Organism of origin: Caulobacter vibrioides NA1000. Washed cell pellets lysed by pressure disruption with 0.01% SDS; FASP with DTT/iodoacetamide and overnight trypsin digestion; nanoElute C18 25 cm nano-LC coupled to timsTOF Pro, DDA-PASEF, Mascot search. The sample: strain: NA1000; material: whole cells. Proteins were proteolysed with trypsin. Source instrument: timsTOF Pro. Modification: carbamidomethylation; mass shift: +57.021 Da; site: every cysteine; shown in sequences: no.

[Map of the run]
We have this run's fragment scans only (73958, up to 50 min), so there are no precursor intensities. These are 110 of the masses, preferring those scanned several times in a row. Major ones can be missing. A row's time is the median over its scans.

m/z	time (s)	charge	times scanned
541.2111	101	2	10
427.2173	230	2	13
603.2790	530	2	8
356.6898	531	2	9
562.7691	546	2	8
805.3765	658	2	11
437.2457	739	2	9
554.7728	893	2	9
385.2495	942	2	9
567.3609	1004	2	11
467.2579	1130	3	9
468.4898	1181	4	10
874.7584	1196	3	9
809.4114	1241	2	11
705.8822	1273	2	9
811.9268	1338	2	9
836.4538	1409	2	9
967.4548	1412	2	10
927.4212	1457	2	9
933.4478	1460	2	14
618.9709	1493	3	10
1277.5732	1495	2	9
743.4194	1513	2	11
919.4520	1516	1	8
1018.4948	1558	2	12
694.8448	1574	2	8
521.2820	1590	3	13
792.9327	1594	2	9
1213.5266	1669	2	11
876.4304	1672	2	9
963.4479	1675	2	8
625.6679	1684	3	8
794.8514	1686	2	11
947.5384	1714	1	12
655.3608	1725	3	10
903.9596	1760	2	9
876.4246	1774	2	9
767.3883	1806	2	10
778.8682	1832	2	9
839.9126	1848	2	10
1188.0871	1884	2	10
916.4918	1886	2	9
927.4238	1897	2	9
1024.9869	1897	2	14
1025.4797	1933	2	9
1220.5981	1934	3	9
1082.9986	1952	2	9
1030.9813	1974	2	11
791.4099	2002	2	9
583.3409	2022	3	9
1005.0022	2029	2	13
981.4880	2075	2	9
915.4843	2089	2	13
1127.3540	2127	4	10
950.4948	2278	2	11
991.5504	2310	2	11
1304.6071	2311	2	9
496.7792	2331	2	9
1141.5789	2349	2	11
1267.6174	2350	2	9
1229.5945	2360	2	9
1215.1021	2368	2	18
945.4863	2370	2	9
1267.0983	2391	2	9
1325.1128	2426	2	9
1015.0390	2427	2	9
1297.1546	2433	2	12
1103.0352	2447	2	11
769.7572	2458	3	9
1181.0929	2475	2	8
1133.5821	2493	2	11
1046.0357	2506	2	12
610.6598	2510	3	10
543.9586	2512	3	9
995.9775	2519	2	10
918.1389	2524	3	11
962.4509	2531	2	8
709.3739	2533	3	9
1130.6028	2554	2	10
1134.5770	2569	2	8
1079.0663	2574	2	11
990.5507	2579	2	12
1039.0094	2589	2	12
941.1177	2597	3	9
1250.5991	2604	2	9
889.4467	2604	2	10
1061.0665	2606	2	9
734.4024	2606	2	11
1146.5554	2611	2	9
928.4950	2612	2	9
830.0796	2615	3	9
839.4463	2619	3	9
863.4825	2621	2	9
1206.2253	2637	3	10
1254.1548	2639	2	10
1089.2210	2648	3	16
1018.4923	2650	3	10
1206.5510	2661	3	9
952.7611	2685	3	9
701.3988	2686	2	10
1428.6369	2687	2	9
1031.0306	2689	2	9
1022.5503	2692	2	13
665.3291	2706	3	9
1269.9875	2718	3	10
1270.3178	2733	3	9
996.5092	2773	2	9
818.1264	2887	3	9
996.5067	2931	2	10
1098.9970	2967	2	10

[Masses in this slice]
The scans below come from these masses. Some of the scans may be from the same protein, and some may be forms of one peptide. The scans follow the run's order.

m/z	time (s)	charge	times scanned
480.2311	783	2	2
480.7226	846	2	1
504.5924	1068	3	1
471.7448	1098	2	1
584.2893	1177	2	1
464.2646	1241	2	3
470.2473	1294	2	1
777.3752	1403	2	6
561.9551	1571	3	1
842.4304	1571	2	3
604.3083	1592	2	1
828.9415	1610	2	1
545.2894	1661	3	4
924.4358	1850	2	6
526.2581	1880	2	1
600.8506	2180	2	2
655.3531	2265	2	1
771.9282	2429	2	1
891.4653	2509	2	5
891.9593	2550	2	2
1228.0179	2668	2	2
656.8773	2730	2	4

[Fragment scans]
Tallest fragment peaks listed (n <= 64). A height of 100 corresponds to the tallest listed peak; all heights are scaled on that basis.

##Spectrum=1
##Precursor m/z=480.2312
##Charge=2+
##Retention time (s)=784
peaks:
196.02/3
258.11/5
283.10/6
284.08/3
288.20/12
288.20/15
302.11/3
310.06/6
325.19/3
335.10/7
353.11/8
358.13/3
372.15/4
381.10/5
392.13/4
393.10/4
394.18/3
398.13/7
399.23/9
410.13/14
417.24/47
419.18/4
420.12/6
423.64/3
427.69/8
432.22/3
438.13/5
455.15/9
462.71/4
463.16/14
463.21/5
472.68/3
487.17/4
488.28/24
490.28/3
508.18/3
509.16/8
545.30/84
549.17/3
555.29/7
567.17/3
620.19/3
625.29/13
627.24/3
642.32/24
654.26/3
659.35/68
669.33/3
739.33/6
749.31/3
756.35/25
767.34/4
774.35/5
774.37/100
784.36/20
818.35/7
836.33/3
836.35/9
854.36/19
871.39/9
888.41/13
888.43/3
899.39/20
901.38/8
Best hit: ANDNGAEIR 0.99
Protein: Exported protein (CCNA_01521, A0A0H3C6U0)
Explained peaks:
internal GAE	258.11
b3-H2O	283.10
b3-NH3	284.08
y2	288.20
internal NGAE	372.15
b4-NH3	398.13
y3-H2O	399.23
y3	417.24
b5-NH3	455.15
y4	488.28
y5	545.30
y6-NH3	642.32
b7-H2O	654.26
y6	659.35
y7-H2O	756.35
b8-H2O	767.34
y7	774.37
y8-NH3	871.39
y8	888.41

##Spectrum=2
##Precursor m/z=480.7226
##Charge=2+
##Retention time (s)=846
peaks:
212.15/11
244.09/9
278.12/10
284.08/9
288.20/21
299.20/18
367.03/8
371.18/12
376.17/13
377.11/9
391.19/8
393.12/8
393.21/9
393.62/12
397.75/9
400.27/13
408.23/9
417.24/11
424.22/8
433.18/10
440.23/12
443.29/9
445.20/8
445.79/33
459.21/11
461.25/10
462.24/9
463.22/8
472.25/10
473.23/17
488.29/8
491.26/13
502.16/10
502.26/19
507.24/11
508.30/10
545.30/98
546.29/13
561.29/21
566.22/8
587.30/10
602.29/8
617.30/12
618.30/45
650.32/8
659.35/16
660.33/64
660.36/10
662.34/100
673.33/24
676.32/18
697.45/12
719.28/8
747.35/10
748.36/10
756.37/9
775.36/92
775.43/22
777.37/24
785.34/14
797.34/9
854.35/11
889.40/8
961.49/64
Compared with scan 1, the neutral mass is about 0.98 Da heavier. Recurring here: that scan's y2, y3, y4 and y5. Moved by the same mass: that scan's y6 to 660.33, y7 to 775.36, y8 to 889.40.
Best hit: ANDN[+0.9840]GAEIR 0.98
Protein: Exported protein (CCNA_01521, A0A0H3C6U0)
Explained peaks:
internal N[+0.9840]GA	244.09
b3-NH3	284.08
y2	288.20
y3	417.24
y8^2	445.20
y4	488.29
y5	545.30
y6	660.33
y7	775.36
y8	889.40

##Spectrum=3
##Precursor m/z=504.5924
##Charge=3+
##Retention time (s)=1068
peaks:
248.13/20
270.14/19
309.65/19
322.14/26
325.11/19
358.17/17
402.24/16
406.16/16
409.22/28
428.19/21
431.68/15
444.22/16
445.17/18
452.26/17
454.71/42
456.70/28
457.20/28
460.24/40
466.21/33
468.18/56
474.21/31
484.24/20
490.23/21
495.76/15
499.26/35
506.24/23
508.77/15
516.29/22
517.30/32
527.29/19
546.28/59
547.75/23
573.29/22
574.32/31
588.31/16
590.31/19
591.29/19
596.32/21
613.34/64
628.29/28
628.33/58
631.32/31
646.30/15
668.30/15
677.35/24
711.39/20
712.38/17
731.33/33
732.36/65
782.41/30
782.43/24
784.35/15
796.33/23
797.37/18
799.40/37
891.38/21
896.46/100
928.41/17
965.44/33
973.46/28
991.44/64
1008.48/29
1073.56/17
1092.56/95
Best hit: GTYVTAHAHGAEGIK 0.99
Protein: Metallo-dependent hydrolase (CCNA_03225, A0A0H3CCS1)
Explained peaks:
b3	322.14
y9^2	460.24
y10^2	495.76
y5	517.30
y11^2	546.28
y6	574.32
y13^2	677.35
y7	711.39
y8	782.41
y11-H2O	1073.56

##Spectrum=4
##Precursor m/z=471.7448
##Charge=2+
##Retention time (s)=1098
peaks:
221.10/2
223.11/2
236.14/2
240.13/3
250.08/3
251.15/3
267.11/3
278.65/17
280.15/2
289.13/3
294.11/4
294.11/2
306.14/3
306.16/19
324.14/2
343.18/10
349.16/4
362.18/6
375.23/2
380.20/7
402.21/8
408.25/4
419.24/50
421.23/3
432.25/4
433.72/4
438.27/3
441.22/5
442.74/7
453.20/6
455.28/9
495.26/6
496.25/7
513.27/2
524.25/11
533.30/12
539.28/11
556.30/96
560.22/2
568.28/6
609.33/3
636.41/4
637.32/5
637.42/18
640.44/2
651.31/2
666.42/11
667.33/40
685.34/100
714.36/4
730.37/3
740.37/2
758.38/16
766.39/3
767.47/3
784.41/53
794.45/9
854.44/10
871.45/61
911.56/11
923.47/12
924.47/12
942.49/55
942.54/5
Best hit: LDSAHLMR 0.85
Protein: Acetyl-CoA acetyltransferase (B7Z12_21900, A0A258CP48)
Explained peaks:
y4^2	278.65
y2-NH3	289.13
y2	306.16
y3-NH3	402.21
y3	419.24
a5	496.25
b5	524.25
y4-NH3	539.28
y4	556.30
a6	609.33
b6	637.32
y6	714.36

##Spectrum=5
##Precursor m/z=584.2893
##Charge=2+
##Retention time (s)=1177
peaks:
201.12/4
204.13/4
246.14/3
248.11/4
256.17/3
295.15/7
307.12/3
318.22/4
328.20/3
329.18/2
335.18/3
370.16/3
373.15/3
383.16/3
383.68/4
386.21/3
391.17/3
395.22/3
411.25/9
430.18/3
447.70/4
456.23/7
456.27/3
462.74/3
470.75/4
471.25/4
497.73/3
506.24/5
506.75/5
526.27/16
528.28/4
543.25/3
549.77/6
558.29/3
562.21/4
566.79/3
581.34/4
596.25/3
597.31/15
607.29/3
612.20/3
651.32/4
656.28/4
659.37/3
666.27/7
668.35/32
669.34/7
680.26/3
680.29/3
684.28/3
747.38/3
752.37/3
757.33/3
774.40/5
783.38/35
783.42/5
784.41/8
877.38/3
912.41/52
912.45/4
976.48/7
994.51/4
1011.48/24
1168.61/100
Best hit: GVVEDAADVHR 0.99
Protein: Metallo-dependent hydrolase (CCNA_03225, A0A0H3CCS1)
Explained peaks:
b3	256.17
y2-NH3	295.15
y7-NH3^2	383.68
y3	411.25
y8-H2O^2	447.70
y9-NH3^2	497.73
y9^2	506.24
y4	526.27
y5	597.31
y6-NH3	651.32
y6	668.35
b8	757.33
y7	783.38
y8	912.41
y9	1011.48

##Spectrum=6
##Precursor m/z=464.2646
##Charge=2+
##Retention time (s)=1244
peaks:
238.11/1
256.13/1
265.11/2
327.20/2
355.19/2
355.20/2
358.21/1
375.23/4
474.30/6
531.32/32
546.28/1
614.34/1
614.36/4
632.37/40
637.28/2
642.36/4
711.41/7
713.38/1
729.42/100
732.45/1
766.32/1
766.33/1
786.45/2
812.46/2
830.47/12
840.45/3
Best hit: PTPTGVVTR 0.99
Protein: Glutamate--tRNA ligase (gltX, Q9A721)
Explained peaks:
internal PTG	256.13
y3-NH3	358.21
y3	375.23
y4	474.30
y5	531.32
y6-H2O	614.36
y6	632.37
y7-H2O	711.41
y7	729.42
y8-H2O	812.46
y8	830.47

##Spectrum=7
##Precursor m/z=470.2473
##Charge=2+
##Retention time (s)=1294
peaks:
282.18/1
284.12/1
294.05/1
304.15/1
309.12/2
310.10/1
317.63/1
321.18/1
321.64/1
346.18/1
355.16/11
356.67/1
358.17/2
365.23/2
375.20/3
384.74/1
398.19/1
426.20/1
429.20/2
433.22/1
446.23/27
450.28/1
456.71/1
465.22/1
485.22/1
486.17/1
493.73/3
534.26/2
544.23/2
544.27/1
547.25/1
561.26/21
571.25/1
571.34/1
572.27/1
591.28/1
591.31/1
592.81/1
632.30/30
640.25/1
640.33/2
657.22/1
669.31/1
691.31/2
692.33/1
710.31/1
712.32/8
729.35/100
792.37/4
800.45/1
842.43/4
Best hit: PLPADAAER 0.99
Protein: Glutamate--tRNA ligase (gltX, Q9A721)
Explained peaks:
internal LPA	282.18
internal PAD	284.12
internal PADA	355.16
y3	375.20
internal PADAA	426.20
y4-NH3	429.20
y4	446.23
y5-NH3	544.23
y5	561.26
y6	632.30
y7-NH3	712.32
y7	729.35
y8	842.43

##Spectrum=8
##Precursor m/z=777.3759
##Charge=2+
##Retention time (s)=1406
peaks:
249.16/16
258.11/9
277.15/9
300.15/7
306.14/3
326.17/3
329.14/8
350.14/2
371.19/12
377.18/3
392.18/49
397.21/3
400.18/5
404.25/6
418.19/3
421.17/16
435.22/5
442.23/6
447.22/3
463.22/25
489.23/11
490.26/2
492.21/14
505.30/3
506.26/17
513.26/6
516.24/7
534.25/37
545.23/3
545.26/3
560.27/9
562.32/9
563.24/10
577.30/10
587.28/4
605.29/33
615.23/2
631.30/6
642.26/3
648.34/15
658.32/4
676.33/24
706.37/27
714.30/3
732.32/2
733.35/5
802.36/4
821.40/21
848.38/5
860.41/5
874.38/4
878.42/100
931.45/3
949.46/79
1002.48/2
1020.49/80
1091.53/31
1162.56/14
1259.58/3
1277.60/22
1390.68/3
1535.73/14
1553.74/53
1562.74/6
Best hit: YDLACVVGLEQMR 0.60; else YLDACVVGLEQMR 0.30
Two adjacent residues could be the other way round.
Protein: Acetyl-CoA acetyltransferase (B7Z12_21900, A0A258CP48), if the peptide is right
Explained peaks, assuming the first:
internal DLA	300.15
internal LEQ	371.19
b3	392.18
a4	435.22
b4	463.22
y9	1091.53
y10	1162.56
y12	1390.68
precursor	1553.74

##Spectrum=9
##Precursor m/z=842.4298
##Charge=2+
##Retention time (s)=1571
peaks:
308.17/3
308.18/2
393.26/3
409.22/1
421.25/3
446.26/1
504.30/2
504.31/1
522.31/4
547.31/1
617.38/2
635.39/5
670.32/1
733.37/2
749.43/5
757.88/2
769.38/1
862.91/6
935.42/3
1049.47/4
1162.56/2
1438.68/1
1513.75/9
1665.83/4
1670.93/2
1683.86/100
Best hit: IGHLTINSDGETAEVK 0.99
Protein: Exported protein (CCNA_01521, A0A0H3C6U0)
Explained peaks:
b3	308.17
a4	393.26
internal GHLT	409.22
b4	421.25
y4	446.26
b5-H2O	504.30
b5	522.31
y5	547.31
b6-H2O	617.38
b6	635.39
y7	733.37
b7	749.43
b15^2	769.38
y9	935.42
y10	1049.47
y11	1162.56
b14	1438.68
y14	1513.75
precursor	1683.86

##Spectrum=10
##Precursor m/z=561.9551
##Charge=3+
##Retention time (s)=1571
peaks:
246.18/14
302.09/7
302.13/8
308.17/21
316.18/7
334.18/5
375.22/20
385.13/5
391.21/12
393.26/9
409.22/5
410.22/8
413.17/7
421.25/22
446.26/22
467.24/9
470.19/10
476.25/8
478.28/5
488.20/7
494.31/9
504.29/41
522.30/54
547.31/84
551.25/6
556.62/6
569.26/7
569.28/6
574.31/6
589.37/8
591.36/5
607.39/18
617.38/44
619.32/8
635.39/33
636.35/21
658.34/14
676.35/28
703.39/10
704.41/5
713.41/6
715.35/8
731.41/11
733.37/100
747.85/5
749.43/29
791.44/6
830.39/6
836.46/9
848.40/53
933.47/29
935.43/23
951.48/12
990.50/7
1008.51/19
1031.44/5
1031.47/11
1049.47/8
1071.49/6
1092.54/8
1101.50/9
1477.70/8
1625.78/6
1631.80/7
Same neutral mass as scan 9, in a different charge state and at about the same time. Recurring here: scan 9's b5, b6, b7, y4, y5, y7, y9 and y10.
Best hit: IGHLTINSDGETAEVK 0.99
Protein: Exported protein (CCNA_01521, A0A0H3C6U0)
Explained peaks:
y2	246.18
internal ETA	302.13
b3	308.17
y3	375.22
a4	393.26
internal GHLT	409.22
b8-NH3^2	410.22
b4	421.25
y4	446.26
b9-H2O^2	467.24
b9^2	476.25
a5	494.31
b5-H2O	504.29
b5	522.30
y5	547.31
b11^2	569.28
a6	607.39
b6-H2O	617.38
b6	635.39
y6-H2O	658.34
y6	676.35
y7	733.37
b7	749.43
y8-H2O	830.39
b8	836.46
y8	848.40
b9-H2O	933.47
y9	935.43
b9	951.48
b10-H2O	990.50
b10	1008.51
y10-H2O	1031.47
y10	1049.47

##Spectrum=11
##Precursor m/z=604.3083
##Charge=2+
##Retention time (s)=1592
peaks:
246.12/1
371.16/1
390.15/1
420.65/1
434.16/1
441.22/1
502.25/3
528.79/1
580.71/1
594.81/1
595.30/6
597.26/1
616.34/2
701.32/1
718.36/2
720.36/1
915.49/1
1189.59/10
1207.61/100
Best hit: RMSLTELSDR 0.60
Protein: Cro/CI-family transcriptional regulator (CCNA_00149, A0A0H3C636), if the peptide is right
Explained peaks:
precursor-H2O^2	595.30
b6-NH3	701.32
b6	718.36
y6	720.36
precursor	1207.61

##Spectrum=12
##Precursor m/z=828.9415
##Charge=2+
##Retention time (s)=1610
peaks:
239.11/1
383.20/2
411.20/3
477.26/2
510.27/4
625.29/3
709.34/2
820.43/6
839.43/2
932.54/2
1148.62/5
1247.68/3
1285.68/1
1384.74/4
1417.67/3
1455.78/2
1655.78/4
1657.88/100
Best hit: MVSFIRVVDTAYAGK 0.50
Protein: Methylamine utilization protein (CA606_02965, A0A290MUW8), if the peptide is right
Explained peaks:
precursor-NH3^2	820.43
b8	932.54
b10	1148.62

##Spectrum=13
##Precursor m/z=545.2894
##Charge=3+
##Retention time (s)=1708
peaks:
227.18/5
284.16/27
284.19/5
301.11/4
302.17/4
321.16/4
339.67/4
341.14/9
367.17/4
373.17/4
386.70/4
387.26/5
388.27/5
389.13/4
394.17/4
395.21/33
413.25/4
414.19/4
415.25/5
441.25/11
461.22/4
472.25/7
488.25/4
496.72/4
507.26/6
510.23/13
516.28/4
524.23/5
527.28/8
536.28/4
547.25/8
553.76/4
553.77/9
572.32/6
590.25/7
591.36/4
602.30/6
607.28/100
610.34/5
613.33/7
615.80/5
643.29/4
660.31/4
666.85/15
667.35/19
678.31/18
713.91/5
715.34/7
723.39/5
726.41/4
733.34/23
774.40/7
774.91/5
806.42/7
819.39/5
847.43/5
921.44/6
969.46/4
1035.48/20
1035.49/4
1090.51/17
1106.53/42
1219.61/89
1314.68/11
Best hit: STLILANDKAPN[+0.9840]GYR 0.99
Protein: Exported protein (CCNA_01521, A0A0H3C6U0)
Explained peaks:
internal LI	227.18
b3-H2O	284.16
internal AND	301.11
b3	302.17
y2-NH3	321.16
y6^2	339.67
internal APN[+0.9840]G	341.14
a4	387.26
y3	395.21
b4	415.25
y8^2	461.22
y4	510.23
y14^3	516.28
y10^2	553.76
y5-NH3	590.25
y5	607.28
y12^2	666.85
y12^2 isotope	667.35
y6	678.31
y13^2	723.39
y7	806.42
y8	921.44
y9	1035.49
y10	1106.53
y11	1219.61
y12-H2O	1314.68

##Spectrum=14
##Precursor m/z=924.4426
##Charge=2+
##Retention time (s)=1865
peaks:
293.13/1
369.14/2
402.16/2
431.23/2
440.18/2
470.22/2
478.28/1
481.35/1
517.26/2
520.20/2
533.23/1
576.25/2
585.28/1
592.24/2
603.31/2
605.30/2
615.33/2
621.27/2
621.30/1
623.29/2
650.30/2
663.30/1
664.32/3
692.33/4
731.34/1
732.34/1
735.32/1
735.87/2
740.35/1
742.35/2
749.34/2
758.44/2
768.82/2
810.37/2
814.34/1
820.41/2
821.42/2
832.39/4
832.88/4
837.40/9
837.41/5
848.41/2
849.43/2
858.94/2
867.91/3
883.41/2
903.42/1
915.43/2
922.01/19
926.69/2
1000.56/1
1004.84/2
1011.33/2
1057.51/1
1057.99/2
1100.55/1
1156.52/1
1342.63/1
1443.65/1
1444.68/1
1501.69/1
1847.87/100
Best hit: IAYGTDAGVYPHGWNAR 0.99
Protein: Metallo-dependent hydrolase (CCNA_03225, A0A0H3CCS1)
Explained peaks:
y5	603.31
b6	621.30
b12^2	623.29
y12-NH3^2	663.30
b7	692.33
b8-H2O	731.34
y6	740.35
y14-NH3^2	742.35
b8	749.34
y15^2	832.39
b16^2	837.40
y7	837.41
b9	848.41
y16^2	867.91
precursor-H2O^2	915.43
y12	1342.63
y13	1443.65
precursor	1847.87

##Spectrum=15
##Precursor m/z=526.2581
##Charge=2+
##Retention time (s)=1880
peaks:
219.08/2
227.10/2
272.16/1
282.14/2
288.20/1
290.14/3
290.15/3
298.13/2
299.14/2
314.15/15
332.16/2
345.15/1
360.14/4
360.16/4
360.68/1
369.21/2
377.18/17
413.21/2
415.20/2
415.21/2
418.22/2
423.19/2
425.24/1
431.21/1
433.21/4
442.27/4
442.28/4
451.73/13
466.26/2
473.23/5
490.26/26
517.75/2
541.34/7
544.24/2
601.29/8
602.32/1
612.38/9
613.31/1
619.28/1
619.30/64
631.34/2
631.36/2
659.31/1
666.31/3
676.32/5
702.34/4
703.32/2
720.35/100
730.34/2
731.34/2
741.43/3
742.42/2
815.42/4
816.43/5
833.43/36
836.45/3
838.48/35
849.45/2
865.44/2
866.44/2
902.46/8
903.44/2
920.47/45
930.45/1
Best hit: MSLTELSDR 0.99
Protein: Cro/CI-family transcriptional regulator (CCNA_00149, A0A0H3C636)
Explained peaks:
b2	219.08
y2	290.15
b3-H2O	314.15
b3	332.16
y3-NH3	360.16
y6^2	360.68
y3	377.18
b4-H2O	415.20
internal SLTE	431.21
b4	433.21
y8-H2O^2	451.73
y4-NH3	473.23
y4	490.26
precursor-NH3^2	517.75
b5-H2O	544.24
y5-H2O	601.29
y5	619.30
y6-H2O	702.34
y6-NH3	703.32
y6	720.35
y7-H2O	815.42
y7	833.43
y8-H2O	902.46
y8-NH3	903.44
y8	920.47

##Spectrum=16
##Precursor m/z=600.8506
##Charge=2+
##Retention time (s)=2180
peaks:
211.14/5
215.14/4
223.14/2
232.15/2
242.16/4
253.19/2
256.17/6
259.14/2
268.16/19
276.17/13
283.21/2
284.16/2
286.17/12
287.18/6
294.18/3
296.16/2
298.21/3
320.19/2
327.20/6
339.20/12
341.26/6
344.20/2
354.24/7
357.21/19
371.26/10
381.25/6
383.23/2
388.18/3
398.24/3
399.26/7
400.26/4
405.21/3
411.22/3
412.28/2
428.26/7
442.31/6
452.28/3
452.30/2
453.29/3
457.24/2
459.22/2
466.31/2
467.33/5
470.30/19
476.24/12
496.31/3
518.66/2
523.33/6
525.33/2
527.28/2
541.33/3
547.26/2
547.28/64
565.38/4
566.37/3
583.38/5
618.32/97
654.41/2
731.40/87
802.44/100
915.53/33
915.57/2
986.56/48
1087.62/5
Best hit: LTALALAAAETR 0.99
Protein: Glutamate--tRNA ligase (gltX, Q9A721)
Explained peaks:
b2	215.14
internal ALA	256.17
y2-NH3	259.14
b3-H2O	268.16
y2	276.17
b3	286.17
internal LAL	298.21
internal ALAA	327.20
internal TALA	357.21
a4	371.26
b4-H2O	381.25
y3-NH3	388.18
b4	399.26
y3	405.21
b5-H2O	452.28
y4-NH3	459.22
b5	470.30
y4	476.24
y5	547.28
b6-H2O	565.38
b6	583.38
y6	618.32
b7	654.41
y7	731.40
y8	802.44
y9	915.53
y10	986.56
y11	1087.62

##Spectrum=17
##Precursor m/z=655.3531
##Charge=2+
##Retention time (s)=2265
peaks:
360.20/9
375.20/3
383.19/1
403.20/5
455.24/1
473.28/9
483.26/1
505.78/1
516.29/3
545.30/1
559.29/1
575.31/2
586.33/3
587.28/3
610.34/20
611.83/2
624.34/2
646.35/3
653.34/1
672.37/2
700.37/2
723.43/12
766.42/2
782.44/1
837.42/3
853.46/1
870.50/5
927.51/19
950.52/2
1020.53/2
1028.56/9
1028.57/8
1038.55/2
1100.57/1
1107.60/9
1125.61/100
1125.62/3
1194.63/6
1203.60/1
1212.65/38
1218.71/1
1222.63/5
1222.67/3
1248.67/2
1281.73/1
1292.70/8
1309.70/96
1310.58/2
Best hit: PSPTGFLHIGGAR 0.99
Protein: Glutamate--tRNA ligase (gltX, Q9A721)
Explained peaks:
y4	360.20
b4	383.19
internal PTGF	403.20
internal GFLH	455.24
y5	473.28
y10-H2O^2	505.78
b12-H2O^2	559.29
b6	587.28
y6	610.34
precursor-H2O^2	646.35
internal PTGFLH	653.34
a7	672.37
b7	700.37
y7	723.43
b8	837.42
y8-NH3	853.46
y8	870.50
y9	927.51
b9	950.52
y10	1028.57
y11-H2O	1107.60
y11	1125.62
y12-H2O	1194.63
y12	1212.65
precursor	1309.70

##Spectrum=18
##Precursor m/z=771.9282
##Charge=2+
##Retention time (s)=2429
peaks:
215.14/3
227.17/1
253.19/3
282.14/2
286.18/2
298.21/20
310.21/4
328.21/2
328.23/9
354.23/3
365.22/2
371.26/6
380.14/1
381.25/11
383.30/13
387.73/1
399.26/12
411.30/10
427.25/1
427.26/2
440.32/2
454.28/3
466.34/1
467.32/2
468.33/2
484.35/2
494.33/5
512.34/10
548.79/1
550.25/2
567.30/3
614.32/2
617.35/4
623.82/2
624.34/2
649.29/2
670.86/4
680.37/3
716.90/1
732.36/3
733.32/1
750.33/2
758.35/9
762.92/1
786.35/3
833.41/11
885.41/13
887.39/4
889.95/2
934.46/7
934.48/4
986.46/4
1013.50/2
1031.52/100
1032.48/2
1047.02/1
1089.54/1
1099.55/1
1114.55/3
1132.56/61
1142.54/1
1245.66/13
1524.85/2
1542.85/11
Best hit: TLLLADEAATQALGR 0.50; else TLLALDEAATQALGR 0.10
Two adjacent residues could be the other way round.
Protein: tRNA threonylcarbamoyladenosine biosynthesis protein TsaE (B7Z12_02970, A0A258DDC7), if the peptide is right
Explained peaks, assuming the first:
b2	215.14
internal LLA	298.21
b3-H2O	310.21
b3	328.23
internal LLLA	411.30
b5-H2O	494.33
b5	512.34
precursor-H2O^2	762.92
y10-H2O	1013.50
y10	1031.52
precursor	1542.85

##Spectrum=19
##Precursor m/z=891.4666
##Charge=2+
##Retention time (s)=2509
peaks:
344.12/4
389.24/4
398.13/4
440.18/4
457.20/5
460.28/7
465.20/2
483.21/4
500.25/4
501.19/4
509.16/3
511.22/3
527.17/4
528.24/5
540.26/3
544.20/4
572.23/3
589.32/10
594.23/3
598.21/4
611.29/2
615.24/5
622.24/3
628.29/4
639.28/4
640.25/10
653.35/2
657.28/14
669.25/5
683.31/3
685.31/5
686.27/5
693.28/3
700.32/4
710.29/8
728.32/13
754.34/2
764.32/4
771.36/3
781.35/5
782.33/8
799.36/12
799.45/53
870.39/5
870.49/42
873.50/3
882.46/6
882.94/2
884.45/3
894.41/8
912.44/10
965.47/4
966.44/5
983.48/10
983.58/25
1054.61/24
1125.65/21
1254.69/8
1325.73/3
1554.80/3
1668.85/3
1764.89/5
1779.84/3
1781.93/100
Best hit: LNGGDAEAALAPIEAELK 0.99
Protein: Exported protein (CCNA_01521, A0A0H3C6U0)
Explained peaks:
internal NGGD	344.12
y3	389.24
b5-NH3	440.18
b5	457.20
y4	460.28
a6	500.25
b6-NH3	511.22
b6	528.24
internal PIEAE	540.26
y5	589.32
b7-H2O	639.28
b7-NH3	640.25
internal PIEAEL	653.35
b7	657.28
a8	700.32
b8	728.32
a9	771.36
b9-H2O	781.35
b9-NH3	782.33
b9	799.36
y7	799.45
y8	870.49
precursor-H2O^2	882.46
b10	912.44
b11-H2O	965.47
b11-NH3	966.44
b11	983.48
y9	983.58
y10	1054.61
y11	1125.65
y12	1254.69
y13	1325.73
y16	1554.80
y17	1668.85
precursor	1781.93

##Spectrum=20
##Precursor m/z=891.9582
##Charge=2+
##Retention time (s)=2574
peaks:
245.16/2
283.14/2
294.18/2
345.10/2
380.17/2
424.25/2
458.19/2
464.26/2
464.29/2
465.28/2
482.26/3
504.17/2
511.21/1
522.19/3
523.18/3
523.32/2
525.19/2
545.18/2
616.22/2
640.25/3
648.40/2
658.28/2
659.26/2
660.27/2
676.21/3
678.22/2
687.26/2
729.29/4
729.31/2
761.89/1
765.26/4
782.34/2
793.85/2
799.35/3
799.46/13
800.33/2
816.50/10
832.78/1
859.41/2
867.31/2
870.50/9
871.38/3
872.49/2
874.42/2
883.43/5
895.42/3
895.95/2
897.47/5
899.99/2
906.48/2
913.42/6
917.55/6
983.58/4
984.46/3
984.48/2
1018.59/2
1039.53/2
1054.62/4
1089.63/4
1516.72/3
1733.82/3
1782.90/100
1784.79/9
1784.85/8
Compared with scan 19, this peptide measures about 0.98 Da heavier. Shared peaks include scan 19's y7, y8, y9 and y10. Moved by the same mass: scan 19's b5 to 458.19, b7 to 658.28, b8 to 729.31, b9 to 800.33, b10 to 913.42.
Best hit: LN[+0.9840]GGDAEAALAPIEAELK 0.85
Protein: Exported protein (CCNA_01521, A0A0H3C6U0)
Explained peaks:
b5	458.19
b6-H2O	511.21
b7-H2O	640.25
b7	658.28
b8	729.31
b9-H2O	782.34
y7	799.46
b9	800.33
y8	870.50
b10-H2O	895.42
b10	913.42
y9	983.58
b11	984.46
y10	1054.62

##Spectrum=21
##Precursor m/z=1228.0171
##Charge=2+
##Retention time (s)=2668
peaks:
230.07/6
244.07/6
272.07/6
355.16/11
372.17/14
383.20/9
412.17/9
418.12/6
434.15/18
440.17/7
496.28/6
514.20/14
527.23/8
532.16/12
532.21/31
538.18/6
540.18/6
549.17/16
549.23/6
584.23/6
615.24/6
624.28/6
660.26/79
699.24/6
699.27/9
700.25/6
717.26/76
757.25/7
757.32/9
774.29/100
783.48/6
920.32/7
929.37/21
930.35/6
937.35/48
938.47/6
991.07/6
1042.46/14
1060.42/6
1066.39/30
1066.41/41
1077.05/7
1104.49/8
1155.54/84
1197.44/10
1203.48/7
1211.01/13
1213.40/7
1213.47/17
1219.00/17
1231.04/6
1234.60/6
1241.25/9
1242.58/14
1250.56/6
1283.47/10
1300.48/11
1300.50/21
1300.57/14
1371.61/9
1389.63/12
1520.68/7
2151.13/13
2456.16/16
Best hit: ELECQPGDLLSFEYGPADANDD 0.99
Protein: Cro/CI-family transcriptional regulator (CCNA_00149, A0A0H3C636)
Explained peaks:
internal ND	230.07
internal PADA	355.16
b3	372.17
y4	434.15
b4-H2O	514.20
y5-NH3	532.16
b4	532.21
y5	549.17
internal PADAND	584.23
b5	660.26
y7-H2O	699.27
y7-NH3	700.25
y7	717.26
y8-NH3	757.25
b6	757.32
y8	774.29
y9-NH3	920.32
b8	929.37
y9	937.35
b9	1042.46
y10	1066.39
b10	1155.54
y11	1213.47
precursor-H2O^2	1219.00
b11	1242.58
y12-NH3	1283.47
y12	1300.50
b12-H2O	1371.61
b12	1389.63

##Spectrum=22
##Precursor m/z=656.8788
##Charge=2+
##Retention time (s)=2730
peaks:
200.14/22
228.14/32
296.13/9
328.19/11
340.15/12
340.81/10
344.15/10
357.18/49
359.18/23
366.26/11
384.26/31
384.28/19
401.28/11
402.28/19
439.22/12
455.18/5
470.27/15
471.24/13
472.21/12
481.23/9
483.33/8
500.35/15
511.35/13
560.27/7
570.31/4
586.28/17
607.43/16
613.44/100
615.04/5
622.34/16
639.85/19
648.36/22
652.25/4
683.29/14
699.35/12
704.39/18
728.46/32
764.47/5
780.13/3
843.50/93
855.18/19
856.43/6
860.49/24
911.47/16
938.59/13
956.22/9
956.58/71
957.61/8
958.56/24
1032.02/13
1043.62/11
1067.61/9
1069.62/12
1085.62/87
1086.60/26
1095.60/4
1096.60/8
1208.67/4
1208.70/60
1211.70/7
Best hit: NIELDDLVLLR 0.99
Protein: Glutamate--tRNA ligase (gltX, Q9A721)
Explained peaks:
a2	200.14
internal DLV	328.19
b3-NH3	340.15
internal LDD	344.15
b3	357.18
y3-NH3	384.26
y3	401.28
b4	470.27
y4-NH3	483.33
y4	500.35
y5	613.44
precursor-NH3^2	648.36
b6-NH3	683.29
y6	728.46
y7	843.50
y8	956.58
y9-H2O	1067.61
y9	1085.62

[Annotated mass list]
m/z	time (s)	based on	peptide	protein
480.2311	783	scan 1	ANDNGAEIR	Exported protein (A0A0H3C6U0)
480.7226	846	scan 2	ANDN[+0.9840]GAEIR	Exported protein (A0A0H3C6U0)
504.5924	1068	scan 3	GTYVTAHAHGAEGIK	Metallo-dependent hydrolase (A0A0H3CCS1)
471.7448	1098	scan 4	LDSAHLMR	Acetyl-CoA acetyltransferase (A0A258CP48)
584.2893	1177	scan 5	GVVEDAADVHR	Metallo-dependent hydrolase (A0A0H3CCS1)
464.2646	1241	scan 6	PTPTGVVTR	gltX
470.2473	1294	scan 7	PLPADAAER	gltX
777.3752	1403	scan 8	YDLACVVGLEQMR (uncertain)	Acetyl-CoA acetyltransferase (A0A258CP48), if the peptide is right
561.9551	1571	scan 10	IGHLTINSDGETAEVK	Exported protein (A0A0H3C6U0)
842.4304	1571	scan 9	IGHLTINSDGETAEVK	Exported protein (A0A0H3C6U0)
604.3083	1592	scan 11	RMSLTELSDR (uncertain)	Cro/CI-family transcriptional regulator (A0A0H3C636), if the peptide is right
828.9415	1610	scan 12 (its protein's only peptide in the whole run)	MVSFIRVVDTAYAGK (uncertain)	Methylamine utilization protein (A0A290MUW8), if the peptide is right (rests on one peptide)
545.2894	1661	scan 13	STLILANDKAPN[+0.9840]GYR	Exported protein (A0A0H3C6U0)
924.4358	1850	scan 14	IAYGTDAGVYPHGWNAR	Metallo-dependent hydrolase (A0A0H3CCS1)
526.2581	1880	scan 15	MSLTELSDR	Cro/CI-family transcriptional regulator (A0A0H3C636)
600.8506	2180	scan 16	LTALALAAAETR	gltX
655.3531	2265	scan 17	PSPTGFLHIGGAR	gltX
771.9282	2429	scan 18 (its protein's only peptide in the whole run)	TLLLADEAATQALGR (uncertain)	tRNA threonylcarbamoyladenosine biosynthesis protein TsaE (A0A258DDC7), if the peptide is right (rests on one peptide)
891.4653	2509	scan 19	LNGGDAEAALAPIEAELK	Exported protein (A0A0H3C6U0)
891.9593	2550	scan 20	LN[+0.9840]GGDAEAALAPIEAELK	Exported protein (A0A0H3C6U0)
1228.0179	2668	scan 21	ELECQPGDLLSFEYGPADANDD	Cro/CI-family transcriptional regulator (A0A0H3C636)
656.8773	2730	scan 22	NIELDDLVLLR	gltX

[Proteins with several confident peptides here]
- Scans 1, 2, 9, 10, 13, 19 and 20: 4 peptides of Exported protein (CCNA_01521, A0A0H3C6U0). These scans cover residues 85-102, 147-162, 194-202 and 212-226 of its 271 residues.
- Scans 3, 5 and 14: 3 peptides of Metallo-dependent hydrolase (CCNA_03225, A0A0H3CCS1). These scans cover residues 189-199, 248-262 and 341-357 of its 431 residues.
- Scans 6, 7, 16, 17 and 22: 5 peptides of Glutamate--tRNA ligase (gltX, Q9A721). These scans cover residues 4-12, 15-27, 167-177, 322-333 and 336-344 of its 470 residues.
- Scans 15 and 21: 2 peptides of Cro/CI-family transcriptional regulator (CCNA_00149, A0A0H3C636). These scans cover residues 16-24 and 54-75 of its 75 residues. Scan 11 may belong here too.